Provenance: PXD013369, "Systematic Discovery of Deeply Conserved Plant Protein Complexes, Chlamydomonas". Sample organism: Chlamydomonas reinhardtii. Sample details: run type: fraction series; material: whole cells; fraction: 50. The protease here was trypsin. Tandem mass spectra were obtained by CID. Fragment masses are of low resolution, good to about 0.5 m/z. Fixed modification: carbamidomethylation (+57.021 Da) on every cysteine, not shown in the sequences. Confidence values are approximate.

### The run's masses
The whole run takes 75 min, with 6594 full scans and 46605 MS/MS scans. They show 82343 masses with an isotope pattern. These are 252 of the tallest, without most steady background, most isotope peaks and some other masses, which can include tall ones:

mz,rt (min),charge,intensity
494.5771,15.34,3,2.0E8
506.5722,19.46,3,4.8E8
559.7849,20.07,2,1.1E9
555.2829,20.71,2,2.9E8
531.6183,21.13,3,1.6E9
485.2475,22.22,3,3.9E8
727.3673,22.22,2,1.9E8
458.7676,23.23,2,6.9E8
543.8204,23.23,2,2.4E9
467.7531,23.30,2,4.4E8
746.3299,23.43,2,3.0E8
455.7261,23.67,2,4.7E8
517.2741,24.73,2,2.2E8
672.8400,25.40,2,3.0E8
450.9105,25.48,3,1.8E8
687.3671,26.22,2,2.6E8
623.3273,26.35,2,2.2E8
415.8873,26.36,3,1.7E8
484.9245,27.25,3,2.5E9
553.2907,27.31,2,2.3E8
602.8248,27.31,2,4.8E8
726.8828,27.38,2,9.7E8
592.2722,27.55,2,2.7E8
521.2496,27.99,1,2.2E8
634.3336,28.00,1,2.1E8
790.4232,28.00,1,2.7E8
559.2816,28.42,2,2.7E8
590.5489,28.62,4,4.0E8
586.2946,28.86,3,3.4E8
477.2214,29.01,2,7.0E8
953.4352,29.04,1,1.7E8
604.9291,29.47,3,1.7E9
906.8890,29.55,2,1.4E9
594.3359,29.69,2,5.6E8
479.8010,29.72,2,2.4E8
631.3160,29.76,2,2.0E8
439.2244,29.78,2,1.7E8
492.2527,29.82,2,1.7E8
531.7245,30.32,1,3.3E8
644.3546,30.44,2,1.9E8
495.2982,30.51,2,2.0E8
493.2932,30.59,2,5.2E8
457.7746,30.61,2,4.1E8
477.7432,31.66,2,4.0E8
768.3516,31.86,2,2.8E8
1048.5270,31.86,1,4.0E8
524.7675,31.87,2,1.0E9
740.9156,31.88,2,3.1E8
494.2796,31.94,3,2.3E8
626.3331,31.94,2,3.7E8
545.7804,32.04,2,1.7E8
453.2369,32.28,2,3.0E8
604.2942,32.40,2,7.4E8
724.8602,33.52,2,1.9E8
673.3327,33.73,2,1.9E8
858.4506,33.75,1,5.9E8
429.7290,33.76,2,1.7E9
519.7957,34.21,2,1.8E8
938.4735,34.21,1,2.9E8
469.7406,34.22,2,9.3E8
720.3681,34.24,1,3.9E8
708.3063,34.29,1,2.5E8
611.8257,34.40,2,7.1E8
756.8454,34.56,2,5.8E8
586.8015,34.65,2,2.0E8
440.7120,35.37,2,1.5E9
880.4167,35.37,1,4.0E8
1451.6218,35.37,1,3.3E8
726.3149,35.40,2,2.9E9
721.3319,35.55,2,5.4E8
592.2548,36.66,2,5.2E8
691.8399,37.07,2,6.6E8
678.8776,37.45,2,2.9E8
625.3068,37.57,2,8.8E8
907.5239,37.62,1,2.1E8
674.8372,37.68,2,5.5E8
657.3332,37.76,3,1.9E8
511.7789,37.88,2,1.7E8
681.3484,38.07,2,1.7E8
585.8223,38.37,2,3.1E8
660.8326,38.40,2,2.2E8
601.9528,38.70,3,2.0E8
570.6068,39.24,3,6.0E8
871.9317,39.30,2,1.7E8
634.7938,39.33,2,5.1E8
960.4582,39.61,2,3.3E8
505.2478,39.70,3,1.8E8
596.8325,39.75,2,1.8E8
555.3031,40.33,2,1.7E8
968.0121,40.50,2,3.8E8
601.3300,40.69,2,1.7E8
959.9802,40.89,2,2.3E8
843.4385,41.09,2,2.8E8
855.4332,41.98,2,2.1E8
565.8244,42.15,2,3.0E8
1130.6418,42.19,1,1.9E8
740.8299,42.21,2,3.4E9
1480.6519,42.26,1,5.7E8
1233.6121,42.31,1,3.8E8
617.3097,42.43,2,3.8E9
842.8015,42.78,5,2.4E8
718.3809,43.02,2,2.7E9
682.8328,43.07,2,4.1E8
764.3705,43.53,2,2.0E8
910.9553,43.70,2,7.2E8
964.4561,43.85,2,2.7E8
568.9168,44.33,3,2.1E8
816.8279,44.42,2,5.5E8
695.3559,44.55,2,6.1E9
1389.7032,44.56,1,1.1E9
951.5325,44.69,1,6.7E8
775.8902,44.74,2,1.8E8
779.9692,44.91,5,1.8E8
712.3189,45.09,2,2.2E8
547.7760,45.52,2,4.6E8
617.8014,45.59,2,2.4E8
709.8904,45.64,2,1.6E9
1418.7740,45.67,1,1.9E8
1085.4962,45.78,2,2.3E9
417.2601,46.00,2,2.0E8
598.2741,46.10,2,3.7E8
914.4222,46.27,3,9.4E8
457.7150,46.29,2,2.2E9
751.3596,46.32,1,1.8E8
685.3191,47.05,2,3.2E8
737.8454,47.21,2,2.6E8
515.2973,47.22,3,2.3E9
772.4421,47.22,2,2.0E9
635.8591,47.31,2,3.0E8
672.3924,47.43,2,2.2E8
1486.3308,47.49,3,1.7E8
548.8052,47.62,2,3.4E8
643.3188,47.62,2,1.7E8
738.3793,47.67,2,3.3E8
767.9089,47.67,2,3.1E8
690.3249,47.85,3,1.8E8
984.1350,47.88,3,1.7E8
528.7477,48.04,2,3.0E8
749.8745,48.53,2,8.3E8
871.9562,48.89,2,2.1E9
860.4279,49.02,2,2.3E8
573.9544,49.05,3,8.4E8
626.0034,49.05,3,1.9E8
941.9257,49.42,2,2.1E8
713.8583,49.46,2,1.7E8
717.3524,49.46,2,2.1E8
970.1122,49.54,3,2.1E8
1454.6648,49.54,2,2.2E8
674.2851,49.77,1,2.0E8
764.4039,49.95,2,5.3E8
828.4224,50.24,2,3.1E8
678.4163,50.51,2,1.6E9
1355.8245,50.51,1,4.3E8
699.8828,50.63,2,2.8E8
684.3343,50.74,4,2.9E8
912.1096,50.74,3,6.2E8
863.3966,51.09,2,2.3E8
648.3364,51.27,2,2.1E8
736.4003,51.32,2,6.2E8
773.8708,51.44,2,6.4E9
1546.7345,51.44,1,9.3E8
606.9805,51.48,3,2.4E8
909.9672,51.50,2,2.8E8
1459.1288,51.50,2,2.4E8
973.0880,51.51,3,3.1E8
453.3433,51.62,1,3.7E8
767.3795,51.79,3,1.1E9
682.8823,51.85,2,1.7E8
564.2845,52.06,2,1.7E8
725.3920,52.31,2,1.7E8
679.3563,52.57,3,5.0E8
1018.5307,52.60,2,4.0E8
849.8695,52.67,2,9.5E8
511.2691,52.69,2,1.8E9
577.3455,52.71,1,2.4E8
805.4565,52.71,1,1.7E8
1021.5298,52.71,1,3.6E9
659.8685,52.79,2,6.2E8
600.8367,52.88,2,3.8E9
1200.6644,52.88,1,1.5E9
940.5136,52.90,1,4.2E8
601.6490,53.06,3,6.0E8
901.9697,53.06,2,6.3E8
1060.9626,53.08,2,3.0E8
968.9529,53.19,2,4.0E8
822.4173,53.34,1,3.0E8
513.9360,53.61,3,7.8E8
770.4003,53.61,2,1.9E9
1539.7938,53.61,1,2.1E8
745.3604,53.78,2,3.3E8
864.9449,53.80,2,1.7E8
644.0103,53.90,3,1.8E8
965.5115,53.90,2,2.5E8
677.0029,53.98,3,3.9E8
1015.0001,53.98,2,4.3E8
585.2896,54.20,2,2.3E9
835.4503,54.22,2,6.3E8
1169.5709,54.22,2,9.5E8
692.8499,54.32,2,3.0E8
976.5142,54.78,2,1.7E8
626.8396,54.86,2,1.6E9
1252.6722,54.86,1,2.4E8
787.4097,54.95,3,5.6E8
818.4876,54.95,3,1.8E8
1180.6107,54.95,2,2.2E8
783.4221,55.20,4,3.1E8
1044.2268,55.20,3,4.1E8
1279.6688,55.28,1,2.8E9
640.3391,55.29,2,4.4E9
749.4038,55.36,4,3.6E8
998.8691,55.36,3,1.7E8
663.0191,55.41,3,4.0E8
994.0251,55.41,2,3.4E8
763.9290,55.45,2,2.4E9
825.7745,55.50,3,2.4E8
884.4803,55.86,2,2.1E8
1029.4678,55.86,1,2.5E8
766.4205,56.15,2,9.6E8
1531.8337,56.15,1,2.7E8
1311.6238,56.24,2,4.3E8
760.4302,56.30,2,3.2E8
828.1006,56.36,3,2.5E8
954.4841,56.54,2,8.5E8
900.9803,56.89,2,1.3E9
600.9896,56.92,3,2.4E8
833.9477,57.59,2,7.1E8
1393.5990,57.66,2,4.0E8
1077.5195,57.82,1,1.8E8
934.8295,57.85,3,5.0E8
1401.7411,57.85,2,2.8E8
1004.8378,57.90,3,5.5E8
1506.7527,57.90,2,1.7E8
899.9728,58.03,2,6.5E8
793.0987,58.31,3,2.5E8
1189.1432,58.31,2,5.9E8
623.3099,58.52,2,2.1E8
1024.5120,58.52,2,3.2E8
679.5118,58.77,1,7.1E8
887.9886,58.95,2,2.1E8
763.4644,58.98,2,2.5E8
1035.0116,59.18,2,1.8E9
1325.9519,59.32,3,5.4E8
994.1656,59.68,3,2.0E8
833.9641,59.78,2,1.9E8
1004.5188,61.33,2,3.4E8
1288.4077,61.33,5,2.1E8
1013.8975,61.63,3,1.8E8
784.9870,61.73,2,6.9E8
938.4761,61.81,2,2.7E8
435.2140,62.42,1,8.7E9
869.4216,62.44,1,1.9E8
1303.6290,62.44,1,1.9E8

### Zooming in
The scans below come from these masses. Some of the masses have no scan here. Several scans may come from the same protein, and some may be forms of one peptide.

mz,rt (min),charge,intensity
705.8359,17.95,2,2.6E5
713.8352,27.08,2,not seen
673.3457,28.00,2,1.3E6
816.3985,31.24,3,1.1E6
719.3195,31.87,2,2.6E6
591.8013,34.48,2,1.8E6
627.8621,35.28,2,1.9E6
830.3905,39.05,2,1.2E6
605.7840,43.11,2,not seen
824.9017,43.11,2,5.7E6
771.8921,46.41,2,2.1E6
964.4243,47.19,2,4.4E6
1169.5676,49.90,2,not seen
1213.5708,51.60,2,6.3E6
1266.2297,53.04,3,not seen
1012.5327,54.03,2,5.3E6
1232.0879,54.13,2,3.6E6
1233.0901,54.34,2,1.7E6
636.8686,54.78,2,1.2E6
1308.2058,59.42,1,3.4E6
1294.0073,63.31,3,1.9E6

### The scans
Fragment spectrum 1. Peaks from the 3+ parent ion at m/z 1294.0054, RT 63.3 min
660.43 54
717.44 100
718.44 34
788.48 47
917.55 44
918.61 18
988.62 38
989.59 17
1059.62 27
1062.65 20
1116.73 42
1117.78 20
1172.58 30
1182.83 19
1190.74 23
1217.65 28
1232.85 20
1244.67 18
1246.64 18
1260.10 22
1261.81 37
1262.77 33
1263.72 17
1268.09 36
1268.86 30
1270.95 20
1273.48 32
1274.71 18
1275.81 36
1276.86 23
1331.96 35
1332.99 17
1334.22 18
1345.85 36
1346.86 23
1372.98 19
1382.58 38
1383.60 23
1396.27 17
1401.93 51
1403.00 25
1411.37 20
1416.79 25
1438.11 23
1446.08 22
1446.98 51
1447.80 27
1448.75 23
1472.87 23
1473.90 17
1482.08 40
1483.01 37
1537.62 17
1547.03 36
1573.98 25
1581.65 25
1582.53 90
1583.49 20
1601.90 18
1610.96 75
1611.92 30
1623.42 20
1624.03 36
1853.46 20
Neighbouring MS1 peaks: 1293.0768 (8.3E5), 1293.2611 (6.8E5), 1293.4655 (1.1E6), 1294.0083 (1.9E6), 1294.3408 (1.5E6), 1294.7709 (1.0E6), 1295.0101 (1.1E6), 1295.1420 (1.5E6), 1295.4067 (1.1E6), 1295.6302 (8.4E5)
Assignment: VLQLGYQLFQAGEYGN(+0.98)LAELAALAGATGAAEAGPQFLR (0.50); or VLQLGYQLFQ(+0.98)AGEYGNLAELAALAGATGAAEAGPQFLR (0.15)
Source protein: Uncharacterized protein (CHLRE_07g324000v5, A0A2K3DJ82), if the peptide is right
Assignments (best match):
  660.43 y5
  717.44 y6
  718.44 y6 isotope
  788.48 y7
  917.55 y8
  918.61 y8 isotope
  988.62 y9
  989.59 y9 isotope
  1059.62 y10
  1062.65 b9
  1116.73 y11
  1117.78 y11 isotope
  1190.74 b10
  1217.65 y12
  1232.85 b23++
  1244.67 b11-NH3
  1261.81 b11
  1262.77 b11 isotope
  1268.09 b24++
  1345.85 y14 or y28++
  1382.58 b27++
  1411.37 b28++
  1416.79 y15
  1446.98 b29++
  1547.03 b31++
  1582.53 b32++
  1601.90 b33-H2O++
  1610.96 b14 or b33++
  1853.46 b37++

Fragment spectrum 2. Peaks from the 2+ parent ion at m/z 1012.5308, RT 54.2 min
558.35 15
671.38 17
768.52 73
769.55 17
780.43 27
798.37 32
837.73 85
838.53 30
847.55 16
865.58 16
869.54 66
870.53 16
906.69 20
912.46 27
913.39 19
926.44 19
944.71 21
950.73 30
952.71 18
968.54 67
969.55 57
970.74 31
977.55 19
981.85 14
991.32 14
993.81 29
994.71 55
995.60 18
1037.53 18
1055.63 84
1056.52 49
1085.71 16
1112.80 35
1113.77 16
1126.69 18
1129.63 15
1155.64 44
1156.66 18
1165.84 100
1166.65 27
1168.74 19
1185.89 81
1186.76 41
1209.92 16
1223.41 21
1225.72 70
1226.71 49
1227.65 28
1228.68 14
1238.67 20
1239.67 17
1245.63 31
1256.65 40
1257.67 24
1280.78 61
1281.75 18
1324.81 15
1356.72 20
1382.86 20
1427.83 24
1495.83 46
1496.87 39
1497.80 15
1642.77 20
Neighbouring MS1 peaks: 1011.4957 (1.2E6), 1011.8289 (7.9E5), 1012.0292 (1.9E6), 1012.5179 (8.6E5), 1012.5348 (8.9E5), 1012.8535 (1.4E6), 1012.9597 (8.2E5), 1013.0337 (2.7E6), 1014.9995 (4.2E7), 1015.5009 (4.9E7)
Assignment: ANVAAAVAEDGWTPLQLAAR (0.99)
Source protein: Uncharacterized protein (CHLRE_05g248100v5, A0A2K3DS08)
Assignments:
  558.35 y5
  671.38 y6
  768.52 y7
  769.55 y7 isotope
  780.43 b9-NH3
  869.54 y8
  912.46 b10
  913.39 b10 isotope
  1055.63 y9
  1056.52 y9 isotope
  1112.80 y10
  1113.77 y10 isotope
  1155.64 b12
  1156.66 b12 isotope
  1238.67 b13-H2O
  1239.67 b13-H2O isotope
  1256.65 b13
  1257.67 b13 isotope
  1356.72 y12
  1427.83 y13

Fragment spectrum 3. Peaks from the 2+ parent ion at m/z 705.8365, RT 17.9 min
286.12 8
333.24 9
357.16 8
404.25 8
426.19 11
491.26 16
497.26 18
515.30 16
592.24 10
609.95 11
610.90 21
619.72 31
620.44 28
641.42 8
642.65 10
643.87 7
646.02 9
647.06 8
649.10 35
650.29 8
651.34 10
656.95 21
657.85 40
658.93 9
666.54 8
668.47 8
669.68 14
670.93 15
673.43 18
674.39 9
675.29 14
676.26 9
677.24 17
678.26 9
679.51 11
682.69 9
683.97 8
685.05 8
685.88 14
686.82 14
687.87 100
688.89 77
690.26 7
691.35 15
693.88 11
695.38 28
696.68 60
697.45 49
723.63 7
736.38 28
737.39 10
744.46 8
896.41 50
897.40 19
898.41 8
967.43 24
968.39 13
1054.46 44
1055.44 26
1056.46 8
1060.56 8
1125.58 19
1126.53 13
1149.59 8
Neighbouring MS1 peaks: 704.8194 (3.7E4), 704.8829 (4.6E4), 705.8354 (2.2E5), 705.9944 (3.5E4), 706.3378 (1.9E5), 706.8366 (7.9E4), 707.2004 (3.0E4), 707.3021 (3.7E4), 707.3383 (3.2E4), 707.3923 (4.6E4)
Assignment: TALASACSGTSAASR (0.99)
Source protein: Putative copper assimilation accessory protein (CTR3, A8IAT7)
Assignments:
  286.12 b3
  333.24 y3
  357.16 b4
  404.25 y4
  426.19 b5-H2O
  491.26 y5
  497.26 b6-H2O
  515.30 b6
  592.24 y6
  619.72 y13++
  675.29 b7
  696.68 p-H2O++
  736.38 y8
  737.39 y8 isotope
  896.41 y9
  897.40 y9 isotope
  967.43 y10
  968.39 y10 isotope
  1054.46 y11
  1055.44 y11 isotope
  1060.56 b12-H2O
  1125.58 y12
  1126.53 y12 isotope
  1149.59 b13

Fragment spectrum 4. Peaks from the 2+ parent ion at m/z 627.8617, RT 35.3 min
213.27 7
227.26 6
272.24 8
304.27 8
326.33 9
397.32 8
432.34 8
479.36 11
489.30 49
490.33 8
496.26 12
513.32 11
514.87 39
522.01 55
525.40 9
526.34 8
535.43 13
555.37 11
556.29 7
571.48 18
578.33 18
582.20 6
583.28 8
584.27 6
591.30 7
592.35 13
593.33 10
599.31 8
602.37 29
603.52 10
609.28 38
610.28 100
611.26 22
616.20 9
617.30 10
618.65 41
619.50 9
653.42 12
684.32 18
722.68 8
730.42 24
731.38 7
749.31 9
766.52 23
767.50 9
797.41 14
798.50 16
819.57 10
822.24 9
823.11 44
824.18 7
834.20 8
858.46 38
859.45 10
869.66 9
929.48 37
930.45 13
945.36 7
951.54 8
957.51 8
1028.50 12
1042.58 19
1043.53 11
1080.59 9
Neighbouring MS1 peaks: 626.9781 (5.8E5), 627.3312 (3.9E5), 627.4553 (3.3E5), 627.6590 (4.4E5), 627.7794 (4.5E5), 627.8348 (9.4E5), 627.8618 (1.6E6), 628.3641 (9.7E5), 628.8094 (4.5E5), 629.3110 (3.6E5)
Assignment: LVIAQQLGQER (0.99)
Source protein: Uncharacterized protein (CHLRE_07g324000v5, A0A2K3DJ82)
Assignments:
  213.27 b2
  304.27 y2
  326.33 b3
  397.32 b4
  432.34 y3
  489.30 y4
  490.33 y4 isotope
  522.01 y9++
  525.40 b5
  571.48 y10++
  602.37 y5
  603.52 y5 isotope
  618.65 p-H2O++
  653.42 b6
  730.42 y6
  731.38 y6 isotope
  766.52 b7
  767.50 b7 isotope
  858.46 y7
  859.45 y7 isotope
  929.48 y8
  930.45 y8 isotope
  951.54 b9
  1042.58 y9
  1043.53 y9 isotope
  1080.59 b10

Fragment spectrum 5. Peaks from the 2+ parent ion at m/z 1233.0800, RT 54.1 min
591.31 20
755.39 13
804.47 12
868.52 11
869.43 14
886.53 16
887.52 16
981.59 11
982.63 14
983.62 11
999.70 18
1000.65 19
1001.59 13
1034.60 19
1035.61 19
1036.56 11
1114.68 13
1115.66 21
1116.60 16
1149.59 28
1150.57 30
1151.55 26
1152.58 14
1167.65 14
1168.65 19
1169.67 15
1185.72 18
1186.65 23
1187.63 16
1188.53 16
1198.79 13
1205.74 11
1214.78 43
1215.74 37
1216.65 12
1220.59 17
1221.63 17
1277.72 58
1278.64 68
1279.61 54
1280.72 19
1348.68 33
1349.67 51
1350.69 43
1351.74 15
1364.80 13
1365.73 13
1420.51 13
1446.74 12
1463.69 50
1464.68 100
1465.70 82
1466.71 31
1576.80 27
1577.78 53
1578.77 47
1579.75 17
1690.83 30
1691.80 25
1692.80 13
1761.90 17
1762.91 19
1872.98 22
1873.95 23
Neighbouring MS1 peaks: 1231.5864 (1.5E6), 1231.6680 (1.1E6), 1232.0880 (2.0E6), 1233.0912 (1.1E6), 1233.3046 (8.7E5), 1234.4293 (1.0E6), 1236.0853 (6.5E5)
Assignment: SALAACQALLDAGADTEN(+0.98)VDLMGR as its M+2 isotope (0.90)
Source protein: Uncharacterized protein (CHLRE_05g248100v5, A0A2K3DS08)
Assignments:
  591.31 y5
  755.39 b8-H2O
  868.52 b9-H2O
  869.43 b9-NH3
  886.53 b9
  981.59 b10-H2O
  982.63 b10-NH3
  999.70 b10
  1035.61 y9
  1036.56 y9 isotope
  1114.68 b11
  1150.57 y10
  1151.55 y10 isotope
  1167.65 b12-H2O
  1168.65 b12-NH3
  1169.67 b12-NH3 isotope
  1185.72 b12
  1221.63 y11
  1278.64 y12
  1279.61 y12 isotope
  1349.67 y13
  1350.69 y13 isotope
  1464.68 y14
  1465.70 y14 isotope
  1577.78 y15
  1578.77 y15 isotope
  1690.83 y16
  1691.80 y16 isotope
  1761.90 y17
  1762.91 y17 isotope
  1872.98 b19
  1873.95 b19 isotope

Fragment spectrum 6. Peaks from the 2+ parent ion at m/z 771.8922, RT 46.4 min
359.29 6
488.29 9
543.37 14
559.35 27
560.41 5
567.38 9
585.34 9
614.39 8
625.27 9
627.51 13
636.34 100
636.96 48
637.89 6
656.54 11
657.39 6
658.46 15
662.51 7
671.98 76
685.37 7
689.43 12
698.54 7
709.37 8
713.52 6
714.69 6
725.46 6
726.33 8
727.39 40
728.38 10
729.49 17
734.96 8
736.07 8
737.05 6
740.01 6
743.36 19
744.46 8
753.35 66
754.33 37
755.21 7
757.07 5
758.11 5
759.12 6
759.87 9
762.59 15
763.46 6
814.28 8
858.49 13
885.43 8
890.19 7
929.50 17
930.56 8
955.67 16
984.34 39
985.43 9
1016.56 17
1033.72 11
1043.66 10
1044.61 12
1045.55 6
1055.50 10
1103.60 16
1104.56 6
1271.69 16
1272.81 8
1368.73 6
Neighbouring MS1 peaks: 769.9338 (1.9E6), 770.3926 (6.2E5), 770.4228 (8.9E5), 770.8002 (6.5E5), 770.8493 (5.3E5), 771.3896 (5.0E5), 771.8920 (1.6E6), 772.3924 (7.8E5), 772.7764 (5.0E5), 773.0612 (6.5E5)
Assignment: AEAPASSAEAVAEALR (0.99)
Source protein: Uncharacterized protein (CHLRE_07g324000v5, A0A2K3DJ82)
Assignments:
  359.29 y3
  488.29 y4
  543.37 y11-H2O++
  559.35 y5
  560.41 y5 isotope
  614.39 b7
  627.51 y13-H2O++
  636.34 y13++
  658.46 y6
  671.98 y14++
  685.37 b8
  727.39 y15-H2O++
  729.49 y7
  814.28 b9
  858.49 y8
  885.43 b10
  929.50 y9
  930.56 y9 isotope
  984.34 b11
  985.43 b11 isotope
  1016.56 y10
  1055.50 b12
  1103.60 y11
  1104.56 y11 isotope
  1271.69 y13
  1272.81 y13 isotope
  1368.73 b15

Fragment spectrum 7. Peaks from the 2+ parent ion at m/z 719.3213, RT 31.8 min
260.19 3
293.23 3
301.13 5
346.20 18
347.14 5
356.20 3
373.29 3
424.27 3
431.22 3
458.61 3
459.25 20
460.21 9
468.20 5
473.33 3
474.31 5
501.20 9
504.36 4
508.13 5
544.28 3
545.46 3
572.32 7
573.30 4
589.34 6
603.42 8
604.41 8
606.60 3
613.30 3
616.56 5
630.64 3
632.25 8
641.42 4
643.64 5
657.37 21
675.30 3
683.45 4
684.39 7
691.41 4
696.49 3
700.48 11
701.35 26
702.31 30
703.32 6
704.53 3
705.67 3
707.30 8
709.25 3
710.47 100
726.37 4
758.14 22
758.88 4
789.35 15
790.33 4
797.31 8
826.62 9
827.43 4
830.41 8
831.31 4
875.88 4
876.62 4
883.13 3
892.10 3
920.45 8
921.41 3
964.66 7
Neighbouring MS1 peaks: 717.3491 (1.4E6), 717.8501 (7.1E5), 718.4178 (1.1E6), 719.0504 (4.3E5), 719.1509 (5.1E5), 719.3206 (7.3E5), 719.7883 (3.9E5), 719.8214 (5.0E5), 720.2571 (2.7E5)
Assignment: QPYEMAEDEAVR (0.90)
Source protein: Uncharacterized protein (CHLRE_05g248100v5, A0A2K3DS08)
Assignments:
  474.31 y4
  501.20 b4-NH3
  572.32 y5-NH3
  573.30 y5-NH3 isotope
  589.34 y5
  632.25 b5-NH3
  700.48 y6-H2O
  701.35 y6-NH3
  702.31 b6-H2O
  710.47 p-H2O++
  789.35 y7
  790.33 y7 isotope
  920.45 y8
  921.41 y8 isotope

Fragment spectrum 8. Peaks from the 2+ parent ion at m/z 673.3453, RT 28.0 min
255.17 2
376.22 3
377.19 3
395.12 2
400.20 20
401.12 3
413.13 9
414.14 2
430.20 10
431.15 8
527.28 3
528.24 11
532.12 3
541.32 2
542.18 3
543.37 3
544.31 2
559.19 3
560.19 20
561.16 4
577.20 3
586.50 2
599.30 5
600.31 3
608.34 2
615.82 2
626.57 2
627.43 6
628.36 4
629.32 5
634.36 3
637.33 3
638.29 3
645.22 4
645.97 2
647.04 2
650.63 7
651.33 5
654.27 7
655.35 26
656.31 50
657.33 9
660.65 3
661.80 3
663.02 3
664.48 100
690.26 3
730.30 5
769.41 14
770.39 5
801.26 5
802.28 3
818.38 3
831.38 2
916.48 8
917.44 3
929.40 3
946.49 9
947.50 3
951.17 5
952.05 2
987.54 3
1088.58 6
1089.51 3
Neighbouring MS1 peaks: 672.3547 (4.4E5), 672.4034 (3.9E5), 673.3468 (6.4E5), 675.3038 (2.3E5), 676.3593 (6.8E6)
Assignment: QETAFIGAQPQR (0.99)
Source protein: Uncharacterized protein (CHLRE_07g324000v5, A0A2K3DJ82)
Assignments:
  400.20 y3
  401.12 y3 isotope
  413.13 b4-NH3
  414.14 b4-NH3 isotope
  430.20 b4
  528.24 y4
  559.19 b5-H2O
  560.19 b5-NH3
  561.16 b5-NH3 isotope
  577.20 b5
  599.30 y5
  656.31 y6
  657.33 y6 isotope
  664.48 p-H2O++
  690.26 b6
  730.30 b7-NH3
  769.41 y7
  770.39 y7 isotope
  801.26 b8-NH3
  802.28 b8-NH3 isotope
  818.38 b8
  916.48 y8
  917.44 y8 isotope
  929.40 b9-NH3
  946.49 b9
  947.50 b9 isotope
  987.54 y9
  1088.58 y10
  1089.51 y10 isotope

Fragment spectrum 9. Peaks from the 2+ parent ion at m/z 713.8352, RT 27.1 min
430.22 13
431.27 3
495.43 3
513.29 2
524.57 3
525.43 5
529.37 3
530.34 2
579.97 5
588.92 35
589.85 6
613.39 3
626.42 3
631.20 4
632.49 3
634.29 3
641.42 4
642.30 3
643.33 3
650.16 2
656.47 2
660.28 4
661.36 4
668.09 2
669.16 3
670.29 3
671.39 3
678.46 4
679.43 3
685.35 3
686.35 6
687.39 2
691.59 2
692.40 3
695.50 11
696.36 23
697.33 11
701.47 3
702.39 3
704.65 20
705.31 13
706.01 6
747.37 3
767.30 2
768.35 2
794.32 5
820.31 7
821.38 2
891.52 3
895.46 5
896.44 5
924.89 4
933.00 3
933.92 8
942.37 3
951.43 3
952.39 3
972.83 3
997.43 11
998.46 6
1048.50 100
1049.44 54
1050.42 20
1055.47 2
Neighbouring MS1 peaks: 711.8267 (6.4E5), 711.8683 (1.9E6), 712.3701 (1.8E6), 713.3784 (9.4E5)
Assignment: SYKPMCMVPASR (0.99)
Source protein: Putative copper assimilation accessory protein (CTR3, A8IAT7)
Assignments:
  430.22 y4
  431.27 y4 isotope
  529.37 y5
  588.92 y10++
  660.28 y6
  704.65 p-H2O++
  767.30 b6
  820.31 y7
  821.38 y7 isotope
  951.43 y8
  997.43 b8
  998.46 b8 isotope
  1048.50 y9
  1049.44 y9 isotope

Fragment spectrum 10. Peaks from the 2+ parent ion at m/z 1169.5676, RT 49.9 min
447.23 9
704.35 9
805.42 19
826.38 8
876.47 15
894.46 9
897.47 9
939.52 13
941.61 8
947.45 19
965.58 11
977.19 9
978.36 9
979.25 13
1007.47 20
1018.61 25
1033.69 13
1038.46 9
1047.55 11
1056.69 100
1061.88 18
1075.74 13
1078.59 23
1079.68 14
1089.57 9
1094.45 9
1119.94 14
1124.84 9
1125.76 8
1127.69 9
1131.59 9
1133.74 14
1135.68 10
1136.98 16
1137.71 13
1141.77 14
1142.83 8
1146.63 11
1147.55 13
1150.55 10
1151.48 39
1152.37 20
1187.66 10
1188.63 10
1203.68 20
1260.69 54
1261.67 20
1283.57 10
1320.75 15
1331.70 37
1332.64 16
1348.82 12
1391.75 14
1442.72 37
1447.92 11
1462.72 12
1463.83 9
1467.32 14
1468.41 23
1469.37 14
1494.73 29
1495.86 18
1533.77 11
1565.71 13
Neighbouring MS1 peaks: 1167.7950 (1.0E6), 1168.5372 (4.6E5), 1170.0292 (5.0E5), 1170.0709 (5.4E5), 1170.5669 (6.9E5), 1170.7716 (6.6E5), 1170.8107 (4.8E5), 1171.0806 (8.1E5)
Assignment: LLPAFCAAYAGGGAAAATAADGGSAR (0.99)
Source protein: Uncharacterized protein (CHLRE_07g324000v5, A0A2K3DJ82)
Assignments:
  447.23 y5
  704.35 y8
  805.42 y9
  876.47 y10
  947.45 y11
  1007.47 b9
  1018.61 y12
  1056.69 y24++
  1078.59 b10
  1079.68 b10 isotope
  1089.57 y13
  1135.68 b11
  1146.63 y14
  1203.68 y15
  1260.69 y16
  1261.67 y16 isotope
  1320.75 b14
  1331.70 y17
  1332.64 y17 isotope
  1391.75 b15
  1462.72 b16
  1463.83 b16 isotope
  1494.73 y18
  1495.86 y18 isotope
  1533.77 b17
  1565.71 y19

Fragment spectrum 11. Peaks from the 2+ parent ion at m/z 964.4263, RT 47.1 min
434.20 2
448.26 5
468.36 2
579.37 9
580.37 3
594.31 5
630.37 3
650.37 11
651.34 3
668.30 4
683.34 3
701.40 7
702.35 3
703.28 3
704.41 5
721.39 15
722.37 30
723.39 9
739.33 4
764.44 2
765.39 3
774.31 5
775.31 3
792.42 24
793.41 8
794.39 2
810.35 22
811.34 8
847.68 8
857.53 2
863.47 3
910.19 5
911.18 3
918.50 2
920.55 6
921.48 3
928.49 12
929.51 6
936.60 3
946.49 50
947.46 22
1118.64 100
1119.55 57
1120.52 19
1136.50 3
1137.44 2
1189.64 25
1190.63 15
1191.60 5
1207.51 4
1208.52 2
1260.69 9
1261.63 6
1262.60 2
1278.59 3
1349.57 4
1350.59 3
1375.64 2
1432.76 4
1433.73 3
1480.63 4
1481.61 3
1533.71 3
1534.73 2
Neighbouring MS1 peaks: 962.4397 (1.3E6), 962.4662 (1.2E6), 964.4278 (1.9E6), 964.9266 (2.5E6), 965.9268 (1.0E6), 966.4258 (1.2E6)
Assignment: SFCTGDAAPTGAAAAMLCR (0.99)
Source protein: Putative copper assimilation accessory protein (CTR3, A8IAT7)
Assignments:
  448.26 y3
  468.36 a4
  579.37 y4
  580.37 y4 isotope
  650.37 y5
  651.34 y5 isotope
  668.30 b6
  704.41 y6-NH3
  721.39 y6
  739.33 b7
  792.42 y7
  793.41 y7 isotope
  810.35 b8
  811.34 b8 isotope
  847.68 y17++
  863.47 y8
  920.55 y9
  921.48 y9 isotope
  1118.64 y11
  1119.55 y11 isotope
  1136.50 b12
  1137.44 b12 isotope
  1189.64 y12
  1190.63 y12 isotope
  1207.51 b13
  1208.52 b13 isotope
  1260.69 y13
  1261.63 y13 isotope
  1278.59 b14
  1349.57 b15
  1350.59 b15 isotope
  1375.64 y14
  1432.76 y15
  1433.73 y15 isotope
  1480.63 b16
  1481.61 b16 isotope
  1533.71 y16
  1534.73 y16 isotope

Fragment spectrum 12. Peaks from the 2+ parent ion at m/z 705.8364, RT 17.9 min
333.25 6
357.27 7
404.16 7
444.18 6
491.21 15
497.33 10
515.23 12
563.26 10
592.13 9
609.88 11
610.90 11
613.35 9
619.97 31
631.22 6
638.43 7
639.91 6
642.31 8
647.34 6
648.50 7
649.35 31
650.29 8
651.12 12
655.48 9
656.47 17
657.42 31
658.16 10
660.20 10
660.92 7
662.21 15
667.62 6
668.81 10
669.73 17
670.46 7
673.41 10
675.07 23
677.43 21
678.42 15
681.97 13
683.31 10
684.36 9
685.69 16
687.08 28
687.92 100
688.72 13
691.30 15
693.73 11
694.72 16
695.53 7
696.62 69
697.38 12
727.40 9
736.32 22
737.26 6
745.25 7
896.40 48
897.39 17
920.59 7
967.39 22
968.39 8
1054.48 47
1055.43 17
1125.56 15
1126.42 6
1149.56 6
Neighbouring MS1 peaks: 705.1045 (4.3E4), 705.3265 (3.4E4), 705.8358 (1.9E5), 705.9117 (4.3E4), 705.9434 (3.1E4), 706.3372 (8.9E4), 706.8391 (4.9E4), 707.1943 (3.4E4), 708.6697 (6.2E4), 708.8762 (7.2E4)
The same precursor as scan 3 and at about the same time. Recurring here: scan 3's y4, y5, y8, y9, y10, y11, y12 and y13++.
Assignment: TALASACSGTSAASR (0.99)
Source protein: Putative copper assimilation accessory protein (CTR3, A8IAT7)
Assignments:
  333.25 y3
  357.27 b4
  404.16 y4
  444.18 b5
  491.21 y5
  497.33 b6-H2O
  515.23 b6
  563.26 y12++
  619.97 y13++
  631.22 y7-H2O
  647.34 a7
  649.35 y7
  650.29 y7 isotope
  655.48 y14++
  696.62 p-H2O++
  736.32 y8
  737.26 y8 isotope
  896.40 y9
  897.39 y9 isotope
  920.59 b10
  967.39 y10
  968.39 y10 isotope
  1054.48 y11
  1055.43 y11 isotope
  1125.56 y12
  1126.42 y12 isotope
  1149.56 b13

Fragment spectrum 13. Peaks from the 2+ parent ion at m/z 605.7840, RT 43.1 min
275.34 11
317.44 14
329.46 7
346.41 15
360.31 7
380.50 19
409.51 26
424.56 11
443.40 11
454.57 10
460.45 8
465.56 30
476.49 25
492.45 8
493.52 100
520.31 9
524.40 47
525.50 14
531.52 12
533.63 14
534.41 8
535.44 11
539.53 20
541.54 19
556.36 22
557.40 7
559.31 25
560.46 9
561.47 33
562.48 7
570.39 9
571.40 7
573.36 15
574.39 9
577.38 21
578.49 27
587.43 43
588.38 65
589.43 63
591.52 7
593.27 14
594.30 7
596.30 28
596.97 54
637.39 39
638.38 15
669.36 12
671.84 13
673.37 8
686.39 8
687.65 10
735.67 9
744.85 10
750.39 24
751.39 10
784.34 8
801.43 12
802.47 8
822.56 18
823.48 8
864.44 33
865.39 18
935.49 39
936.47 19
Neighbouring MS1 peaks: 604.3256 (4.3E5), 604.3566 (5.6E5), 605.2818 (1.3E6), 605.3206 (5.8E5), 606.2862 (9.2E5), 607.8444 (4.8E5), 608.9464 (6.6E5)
Assignment: CNANLLDFDK as its M+1 isotope (0.99)
Source protein: Uncharacterized protein (CHLRE_05g248100v5, A0A2K3DS08)
Assignments:
  524.40 y4
  573.36 b5
  596.30 p-H2O++
  637.39 y5
  638.38 y5 isotope
  669.36 b6-NH3
  686.39 b6
  750.39 y6
  751.39 y6 isotope
  784.34 b7-NH3
  801.43 b7
  802.47 b7 isotope
  864.44 y7
  865.39 y7 isotope
  935.49 y8
  936.47 y8 isotope

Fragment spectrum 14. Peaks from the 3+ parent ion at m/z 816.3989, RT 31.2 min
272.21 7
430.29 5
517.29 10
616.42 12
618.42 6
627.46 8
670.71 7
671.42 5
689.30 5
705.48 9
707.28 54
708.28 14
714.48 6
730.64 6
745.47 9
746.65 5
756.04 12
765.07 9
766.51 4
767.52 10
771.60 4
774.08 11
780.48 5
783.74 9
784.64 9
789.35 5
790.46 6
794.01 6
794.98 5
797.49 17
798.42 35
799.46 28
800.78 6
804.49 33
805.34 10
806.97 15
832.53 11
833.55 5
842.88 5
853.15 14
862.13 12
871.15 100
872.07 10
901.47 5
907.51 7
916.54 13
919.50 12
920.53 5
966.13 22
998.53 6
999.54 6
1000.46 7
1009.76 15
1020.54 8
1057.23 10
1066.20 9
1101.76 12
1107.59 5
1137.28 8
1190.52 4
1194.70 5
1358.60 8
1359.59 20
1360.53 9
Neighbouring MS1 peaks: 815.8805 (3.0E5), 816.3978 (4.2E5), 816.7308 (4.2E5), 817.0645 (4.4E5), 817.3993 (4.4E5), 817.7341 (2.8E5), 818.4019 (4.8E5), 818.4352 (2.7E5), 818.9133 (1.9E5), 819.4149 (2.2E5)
Assignment: THADGPGAPPPPSASSTSSEVSLAAR (0.99)
Source protein: Uncharacterized protein (CHLRE_07g324000v5, A0A2K3DJ82)
Assignments:
  430.29 y4
  517.29 y5
  616.42 y6
  627.46 b14++
  689.30 b8-H2O
  705.48 b16-H2O++
  707.28 b8
  708.28 b8 isotope
  714.48 b16++
  745.47 y7
  746.65 y7 isotope
  756.04 b17-H2O++
  765.07 b17++ or y16-H2O++
  774.08 y16++
  804.49 b9
  805.34 b9 isotope
  832.53 y8
  833.55 y8 isotope
  842.88 b19-H2O++
  862.13 y18-H2O++
  871.15 y18++
  907.51 b20-H2O++
  916.54 b20++
  919.50 y9
  920.53 y9 isotope
  966.13 b21++
  998.53 b11
  1000.46 b22-H2O++
  1009.76 b22++
  1020.54 y10
  1057.23 b23-H2O++
  1066.20 b23++
  1101.76 b24++
  1107.59 y11
  1137.28 b25++
  1194.70 y12

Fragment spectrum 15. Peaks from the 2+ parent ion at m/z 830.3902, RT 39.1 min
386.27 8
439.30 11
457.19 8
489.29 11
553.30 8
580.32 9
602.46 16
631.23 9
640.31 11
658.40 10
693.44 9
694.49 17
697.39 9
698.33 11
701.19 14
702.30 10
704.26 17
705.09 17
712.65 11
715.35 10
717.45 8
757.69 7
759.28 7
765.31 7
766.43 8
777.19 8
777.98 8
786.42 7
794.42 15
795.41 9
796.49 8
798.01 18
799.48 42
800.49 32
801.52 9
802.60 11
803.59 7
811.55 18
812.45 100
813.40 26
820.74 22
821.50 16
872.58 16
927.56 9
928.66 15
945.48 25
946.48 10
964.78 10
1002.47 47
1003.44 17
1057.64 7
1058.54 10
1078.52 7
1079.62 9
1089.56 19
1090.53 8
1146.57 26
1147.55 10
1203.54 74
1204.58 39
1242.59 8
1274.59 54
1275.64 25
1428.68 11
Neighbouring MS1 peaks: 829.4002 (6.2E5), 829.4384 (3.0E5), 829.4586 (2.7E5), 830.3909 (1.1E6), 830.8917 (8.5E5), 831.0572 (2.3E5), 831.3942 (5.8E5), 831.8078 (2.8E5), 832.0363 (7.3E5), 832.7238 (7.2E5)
Assignment: SGGAIAGGSGPMDLAADGR (0.99)
Source protein: Uncharacterized protein (CHLRE_07g324000v5, A0A2K3DJ82)
Assignments:
  386.27 b5
  439.30 b6-H2O
  457.19 b6
  489.29 y5
  553.30 b8-H2O
  602.46 y6 or y13++
  640.31 b9-H2O
  658.40 b9
  694.49 y15++
  697.39 b10-H2O
  715.35 b10
  717.45 y7
  794.42 b11-H2O
  795.41 b11-H2O isotope
  812.45 b11
  813.40 b11 isotope
  945.48 y9
  946.48 y9 isotope
  1002.47 y10
  1003.44 y10 isotope
  1058.54 b13
  1089.56 y11
  1090.53 y11 isotope
  1146.57 y12
  1147.55 y12 isotope
  1203.54 y13
  1204.58 y13 isotope
  1242.59 b15
  1274.59 y14
  1275.64 y14 isotope
  1428.68 b17

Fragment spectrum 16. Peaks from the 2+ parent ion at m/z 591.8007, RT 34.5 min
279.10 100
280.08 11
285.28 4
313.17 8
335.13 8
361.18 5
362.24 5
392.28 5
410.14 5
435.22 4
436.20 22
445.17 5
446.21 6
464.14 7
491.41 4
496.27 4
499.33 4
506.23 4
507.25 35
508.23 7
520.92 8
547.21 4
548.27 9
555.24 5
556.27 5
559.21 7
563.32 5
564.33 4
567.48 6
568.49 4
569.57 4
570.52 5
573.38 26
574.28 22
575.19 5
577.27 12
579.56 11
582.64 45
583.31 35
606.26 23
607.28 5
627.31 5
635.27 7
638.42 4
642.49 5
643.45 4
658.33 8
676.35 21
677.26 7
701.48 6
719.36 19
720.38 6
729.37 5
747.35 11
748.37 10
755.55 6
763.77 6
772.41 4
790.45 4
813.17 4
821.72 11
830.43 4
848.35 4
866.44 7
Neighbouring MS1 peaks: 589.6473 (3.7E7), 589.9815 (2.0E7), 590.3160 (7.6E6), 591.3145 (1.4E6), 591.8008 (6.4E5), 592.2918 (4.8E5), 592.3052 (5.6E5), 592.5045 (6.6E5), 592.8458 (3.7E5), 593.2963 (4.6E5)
Assignment: AASSFLVATCR (0.99)
Source protein: Uncharacterized protein (CHLRE_07g324000v5, A0A2K3DJ82)
Assignments:
  335.13 y2
  436.20 y3
  446.21 b5-H2O
  464.14 b5
  507.25 y4
  508.23 y4 isotope
  559.21 b6-H2O
  577.27 b6
  582.64 p-H2O++
  606.26 y5
  607.28 y5 isotope
  658.33 b7-H2O
  676.35 b7
  677.26 b7 isotope
  719.36 y6
  720.38 y6 isotope
  729.37 b8-H2O
  747.35 b8
  830.43 b9-H2O
  866.44 y7

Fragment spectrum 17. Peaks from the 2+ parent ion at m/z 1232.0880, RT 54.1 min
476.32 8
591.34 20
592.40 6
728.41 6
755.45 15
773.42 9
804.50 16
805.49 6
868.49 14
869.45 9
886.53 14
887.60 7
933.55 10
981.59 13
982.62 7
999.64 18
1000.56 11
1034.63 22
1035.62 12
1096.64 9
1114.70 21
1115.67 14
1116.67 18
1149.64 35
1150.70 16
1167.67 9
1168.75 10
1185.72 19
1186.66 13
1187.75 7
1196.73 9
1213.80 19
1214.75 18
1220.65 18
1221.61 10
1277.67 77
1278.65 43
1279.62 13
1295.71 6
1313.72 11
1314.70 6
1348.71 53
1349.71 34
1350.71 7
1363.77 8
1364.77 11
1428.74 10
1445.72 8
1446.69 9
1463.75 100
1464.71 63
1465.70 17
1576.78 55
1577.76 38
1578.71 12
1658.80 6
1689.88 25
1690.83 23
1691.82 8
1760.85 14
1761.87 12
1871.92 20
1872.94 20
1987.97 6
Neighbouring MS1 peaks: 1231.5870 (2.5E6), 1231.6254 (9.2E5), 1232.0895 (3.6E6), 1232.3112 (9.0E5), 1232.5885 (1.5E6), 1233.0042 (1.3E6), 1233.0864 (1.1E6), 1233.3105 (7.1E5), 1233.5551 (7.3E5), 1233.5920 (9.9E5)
Assignment: SALAACQALLDAGADTENVDLMGR as its M+1 isotope (0.99)
Source protein: Uncharacterized protein (CHLRE_05g248100v5, A0A2K3DS08)
Assignments:
  476.32 y4
  591.34 y5
  592.40 y5 isotope
  755.45 b8-H2O
  773.42 b8
  804.50 y7
  805.49 y7 isotope
  868.49 b9-H2O
  886.53 b9
  887.60 b9 isotope
  933.55 y8
  981.59 b10-H2O
  999.64 b10
  1000.56 b10 isotope
  1034.63 y9
  1035.62 y9 isotope
  1096.64 b11-H2O
  1114.70 b11
  1115.67 b11 isotope
  1149.64 y10
  1150.70 y10 isotope
  1167.67 b12-H2O
  1168.75 b12-NH3
  1185.72 b12
  1186.66 b12 isotope
  1220.65 y11
  1221.61 y11 isotope
  1277.67 y12
  1278.65 y12 isotope
  1295.71 b14-H2O
  1313.72 b14
  1314.70 b14 isotope
  1348.71 y13
  1349.71 y13 isotope
  1428.74 b15
  1445.72 y14-H2O
  1446.69 y14-NH3
  1463.75 y14
  1464.71 y14 isotope
  1576.78 y15
  1577.76 y15 isotope
  1658.80 b17
  1689.88 y16
  1690.83 y16 isotope
  1760.85 y17
  1761.87 y17 isotope
  1871.92 b19
  1872.94 b19 isotope

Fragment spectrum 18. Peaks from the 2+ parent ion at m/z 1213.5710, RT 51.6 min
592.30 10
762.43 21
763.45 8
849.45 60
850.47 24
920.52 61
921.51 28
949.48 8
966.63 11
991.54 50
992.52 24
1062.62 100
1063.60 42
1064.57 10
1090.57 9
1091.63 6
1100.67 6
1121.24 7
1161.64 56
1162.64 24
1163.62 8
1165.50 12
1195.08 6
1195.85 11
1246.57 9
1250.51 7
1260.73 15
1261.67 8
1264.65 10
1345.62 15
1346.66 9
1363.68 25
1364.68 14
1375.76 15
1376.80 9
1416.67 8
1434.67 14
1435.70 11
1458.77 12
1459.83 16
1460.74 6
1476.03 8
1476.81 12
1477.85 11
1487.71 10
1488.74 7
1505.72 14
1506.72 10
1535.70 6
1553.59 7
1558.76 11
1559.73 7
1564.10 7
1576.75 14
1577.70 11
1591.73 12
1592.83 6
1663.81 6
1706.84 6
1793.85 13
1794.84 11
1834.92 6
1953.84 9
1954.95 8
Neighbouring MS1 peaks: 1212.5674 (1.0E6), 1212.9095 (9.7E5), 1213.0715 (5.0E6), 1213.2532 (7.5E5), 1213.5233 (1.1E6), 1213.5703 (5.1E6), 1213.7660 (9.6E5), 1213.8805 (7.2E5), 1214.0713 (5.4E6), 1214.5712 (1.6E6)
Assignment: IASSLCSDDTDVVAAASGLCSGIR as its M+1 isotope (0.99)
Source protein: Putative copper assimilation accessory protein (CTR3, A8IAT7)
Assignments:
  592.30 y5
  762.43 y7
  763.45 y7 isotope
  849.45 y8
  850.47 y8 isotope
  920.52 y9
  921.51 y9 isotope
  949.48 b9
  991.54 y10
  992.52 y10 isotope
  1062.62 y11
  1063.60 y11 isotope
  1121.24 y22++
  1161.64 y12
  1162.64 y12 isotope
  1165.50 b11
  1246.57 b12-H2O
  1260.73 y13
  1261.67 y13 isotope
  1264.65 b12
  1345.62 b13-H2O
  1346.66 b13-H2O isotope
  1363.68 b13
  1364.68 b13 isotope
  1375.76 y14
  1376.80 y14 isotope
  1416.67 b14-H2O
  1434.67 b14
  1435.70 b14 isotope
  1458.77 y15-H2O
  1459.83 y15-NH3
  1460.74 y15-NH3 isotope
  1476.81 y15
  1477.85 y15 isotope
  1487.71 b15-H2O
  1488.74 b15-H2O isotope
  1505.72 b15
  1506.72 b15 isotope
  1558.76 b16-H2O
  1576.75 b16
  1577.70 b16 isotope
  1591.73 y16
  1592.83 y16 isotope
  1663.81 b17
  1706.84 y17
  1793.85 y18
  1794.84 y18 isotope
  1953.84 y19
  1954.95 y19 isotope

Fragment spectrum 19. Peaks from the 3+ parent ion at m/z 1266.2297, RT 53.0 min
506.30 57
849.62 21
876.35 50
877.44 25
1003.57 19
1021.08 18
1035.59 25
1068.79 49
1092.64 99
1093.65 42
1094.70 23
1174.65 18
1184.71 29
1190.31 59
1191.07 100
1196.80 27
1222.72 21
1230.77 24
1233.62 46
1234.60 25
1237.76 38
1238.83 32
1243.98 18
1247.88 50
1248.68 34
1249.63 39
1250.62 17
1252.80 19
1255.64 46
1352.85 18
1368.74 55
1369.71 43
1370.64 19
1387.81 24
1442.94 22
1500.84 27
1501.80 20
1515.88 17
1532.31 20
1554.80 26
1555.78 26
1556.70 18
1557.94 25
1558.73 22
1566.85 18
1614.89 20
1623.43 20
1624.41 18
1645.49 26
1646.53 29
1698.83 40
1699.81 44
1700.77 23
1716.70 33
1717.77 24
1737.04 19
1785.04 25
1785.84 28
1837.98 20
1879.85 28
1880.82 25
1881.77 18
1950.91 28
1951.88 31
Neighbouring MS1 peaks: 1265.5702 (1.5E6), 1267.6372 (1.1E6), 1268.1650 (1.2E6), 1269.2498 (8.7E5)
Assignment: EPPPEMNVQNMHNSEYAQGSWLYGGETLEPFDK as its M+2 isotope (0.35); or EPPPEMNVQNMHN(+0.98)SEYAQGSWLYGGETLEPFDK as its M+1 isotope (0.35); or EPPPEMNVQN(+0.98)MHNSEYAQGSWLYGGETLEPFDK as its M+1 isotope (0.10); or EPPPEMNVQNMHNSEYAQ(+0.98)GSWLYGGETLEPFDK as its M+1 isotope (0.10)
Source protein: Uncharacterized protein (CHLRE_05g248100v5, A0A2K3DS08)
Assignments (best match):
  506.30 y4
  849.62 y7
  876.35 b8-H2O
  1035.59 y9
  1092.64 y10
  1093.65 y10 isotope
  1190.31 y31+++
  1222.72 y32+++
  1249.63 b11-H2O
  1250.62 b11-H2O isotope
  1255.64 y11
  1368.74 y12
  1369.71 y12 isotope
  1500.84 y26++
  1554.80 y13
  1555.78 y13 isotope
  1557.94 y27++
  1623.43 y28++
  1645.49 b29++
  1698.83 y15
  1699.81 y15 isotope
  1716.70 b15-H2O
  1785.04 y31++
  1879.85 b16-H2O
  1880.82 b16-H2O isotope
  1950.91 b17-H2O
  1951.88 b17-H2O isotope

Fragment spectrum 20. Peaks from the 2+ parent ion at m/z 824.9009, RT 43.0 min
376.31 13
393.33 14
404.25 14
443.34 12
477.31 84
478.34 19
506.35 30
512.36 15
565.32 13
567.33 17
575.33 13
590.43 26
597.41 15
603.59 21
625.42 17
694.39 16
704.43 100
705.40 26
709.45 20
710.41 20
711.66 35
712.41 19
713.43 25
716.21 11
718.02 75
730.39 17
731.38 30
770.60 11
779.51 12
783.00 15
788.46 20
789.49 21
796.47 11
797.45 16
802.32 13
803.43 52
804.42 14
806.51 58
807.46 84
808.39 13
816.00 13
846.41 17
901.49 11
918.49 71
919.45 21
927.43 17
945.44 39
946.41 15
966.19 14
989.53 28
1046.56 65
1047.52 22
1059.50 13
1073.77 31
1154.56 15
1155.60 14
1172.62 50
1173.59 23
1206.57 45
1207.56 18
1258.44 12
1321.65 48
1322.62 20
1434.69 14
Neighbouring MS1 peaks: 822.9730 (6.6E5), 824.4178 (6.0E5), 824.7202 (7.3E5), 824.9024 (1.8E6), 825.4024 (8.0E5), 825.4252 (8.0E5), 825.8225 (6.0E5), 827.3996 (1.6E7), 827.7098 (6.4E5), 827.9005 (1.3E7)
Assignment: TLLDCGADVNITNSR (0.99)
Source protein: Uncharacterized protein (CHLRE_05g248100v5, A0A2K3DS08)
Assignments:
  376.31 y3
  443.34 b4
  477.31 y4
  478.34 y4 isotope
  575.33 a5
  590.43 y5
  704.43 y6
  705.40 y6 isotope
  713.43 b7-H2O
  718.02 y13++
  731.38 b7
  803.43 y7
  804.42 y7 isotope
  816.00 p-H2O++
  846.41 b8
  901.49 y8-NH3
  918.49 y8
  919.45 y8 isotope
  927.43 b9-H2O
  945.44 b9
  946.41 b9 isotope
  989.53 y9
  1046.56 y10
  1047.52 y10 isotope
  1059.50 b10
  1154.56 b11-H2O
  1172.62 b11
  1173.59 b11 isotope
  1206.57 y11
  1207.56 y11 isotope
  1321.65 y12
  1322.62 y12 isotope
  1434.69 y13

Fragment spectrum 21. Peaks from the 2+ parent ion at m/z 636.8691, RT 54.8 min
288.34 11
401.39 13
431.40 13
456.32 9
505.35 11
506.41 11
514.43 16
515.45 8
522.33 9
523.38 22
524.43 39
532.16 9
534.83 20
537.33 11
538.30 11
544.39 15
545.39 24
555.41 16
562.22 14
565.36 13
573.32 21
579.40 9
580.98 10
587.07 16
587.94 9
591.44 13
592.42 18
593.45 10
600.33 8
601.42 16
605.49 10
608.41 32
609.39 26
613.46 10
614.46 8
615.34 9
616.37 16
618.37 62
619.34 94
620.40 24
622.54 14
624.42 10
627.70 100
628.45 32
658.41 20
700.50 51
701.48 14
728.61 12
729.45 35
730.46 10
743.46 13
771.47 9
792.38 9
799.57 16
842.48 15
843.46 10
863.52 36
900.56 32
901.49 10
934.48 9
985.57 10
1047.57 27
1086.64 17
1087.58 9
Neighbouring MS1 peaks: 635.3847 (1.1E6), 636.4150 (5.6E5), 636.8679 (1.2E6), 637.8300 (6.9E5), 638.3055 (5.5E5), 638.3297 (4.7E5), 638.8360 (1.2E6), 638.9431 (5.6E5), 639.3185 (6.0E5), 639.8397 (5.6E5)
Assignment: VSGETVWLLLR (0.99)
Source protein: Uncharacterized protein (CHLRE_07g324000v5, A0A2K3DJ82)
Assignments:
  288.34 y2
  401.39 y3
  456.32 b5-H2O
  514.43 y4
  555.41 b6-H2O
  573.32 b6
  627.70 p-H2O++
  700.50 y5
  701.48 y5 isotope
  799.57 y6
  900.56 y7
  901.49 y7 isotope
  985.57 b9
  1086.64 y9
  1087.58 y9 isotope

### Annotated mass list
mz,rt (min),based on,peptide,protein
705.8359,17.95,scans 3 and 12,TALASACSGTSAASR,CTR3
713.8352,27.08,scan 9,SYKPMCMVPASR,CTR3
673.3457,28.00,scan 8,QETAFIGAQPQR,Uncharacterized protein (A0A2K3DJ82)
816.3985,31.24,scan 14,THADGPGAPPPPSASSTSSEVSLAAR,Uncharacterized protein (A0A2K3DJ82)
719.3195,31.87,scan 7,QPYEMAEDEAVR,Uncharacterized protein (A0A2K3DS08)
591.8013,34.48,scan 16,AASSFLVATCR,Uncharacterized protein (A0A2K3DJ82)
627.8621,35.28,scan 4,LVIAQQLGQER,Uncharacterized protein (A0A2K3DJ82)
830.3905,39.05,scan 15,SGGAIAGGSGPMDLAADGR,Uncharacterized protein (A0A2K3DJ82)
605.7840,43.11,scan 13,CNANLLDFDK as its M+1 isotope,Uncharacterized protein (A0A2K3DS08)
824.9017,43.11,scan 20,TLLDCGADVNITNSR,Uncharacterized protein (A0A2K3DS08)
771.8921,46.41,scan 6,AEAPASSAEAVAEALR,Uncharacterized protein (A0A2K3DJ82)
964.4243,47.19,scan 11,SFCTGDAAPTGAAAAMLCR,CTR3
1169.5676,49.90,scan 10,LLPAFCAAYAGGGAAAATAADGGSAR,Uncharacterized protein (A0A2K3DJ82)
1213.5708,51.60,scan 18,IASSLCSDDTDVVAAASGLCSGIR as its M+1 isotope,CTR3
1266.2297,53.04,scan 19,EPPPEMNVQNMHNSEYAQGSWLYGGETLEPFDK as its M+2 isotope (uncertain),Uncharacterized protein (A0A2K3DS08)
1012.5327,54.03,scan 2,ANVAAAVAEDGWTPLQLAAR,Uncharacterized protein (A0A2K3DS08)
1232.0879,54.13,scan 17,SALAACQALLDAGADTENVDLMGR as its M+1 isotope,Uncharacterized protein (A0A2K3DS08)
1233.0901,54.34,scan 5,SALAACQALLDAGADTEN(+0.98)VDLMGR as its M+2 isotope,Uncharacterized protein (A0A2K3DS08)
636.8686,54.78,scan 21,VSGETVWLLLR,Uncharacterized protein (A0A2K3DJ82)
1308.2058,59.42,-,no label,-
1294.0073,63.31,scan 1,VLQLGYQLFQAGEYGN(+0.98)LAELAALAGATGAAEAGPQFLR (uncertain),"Uncharacterized protein (A0A2K3DJ82), if the peptide is right"

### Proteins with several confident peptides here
- Scans 2, 5, 7, 13, 17, 19 and 20: 6 peptides of Uncharacterized protein (CHLRE_05g248100v5, A0A2K3DS08). These scans cover residues 55-69, 83-118, 222-254, 278-287 and 345-364 of its 438 residues.
- Scans 3, 9, 11, 12 and 18: 4 peptides of Putative copper assimilation accessory protein (CTR3, A8IAT7). These scans cover residues 33-47, 76-99, 176-194 and 553-564 of its 721 residues.
- Scans 4, 6, 8, 10, 14, 15, 16 and 21: 8 peptides of Uncharacterized protein (CHLRE_07g324000v5, A0A2K3DJ82). These scans cover residues 10-21, 394-404, 770-780, 877-928, 1372-1387, 1441-1459 and 1763-1773 of its 1881 residues. Scan 1 may belong here too.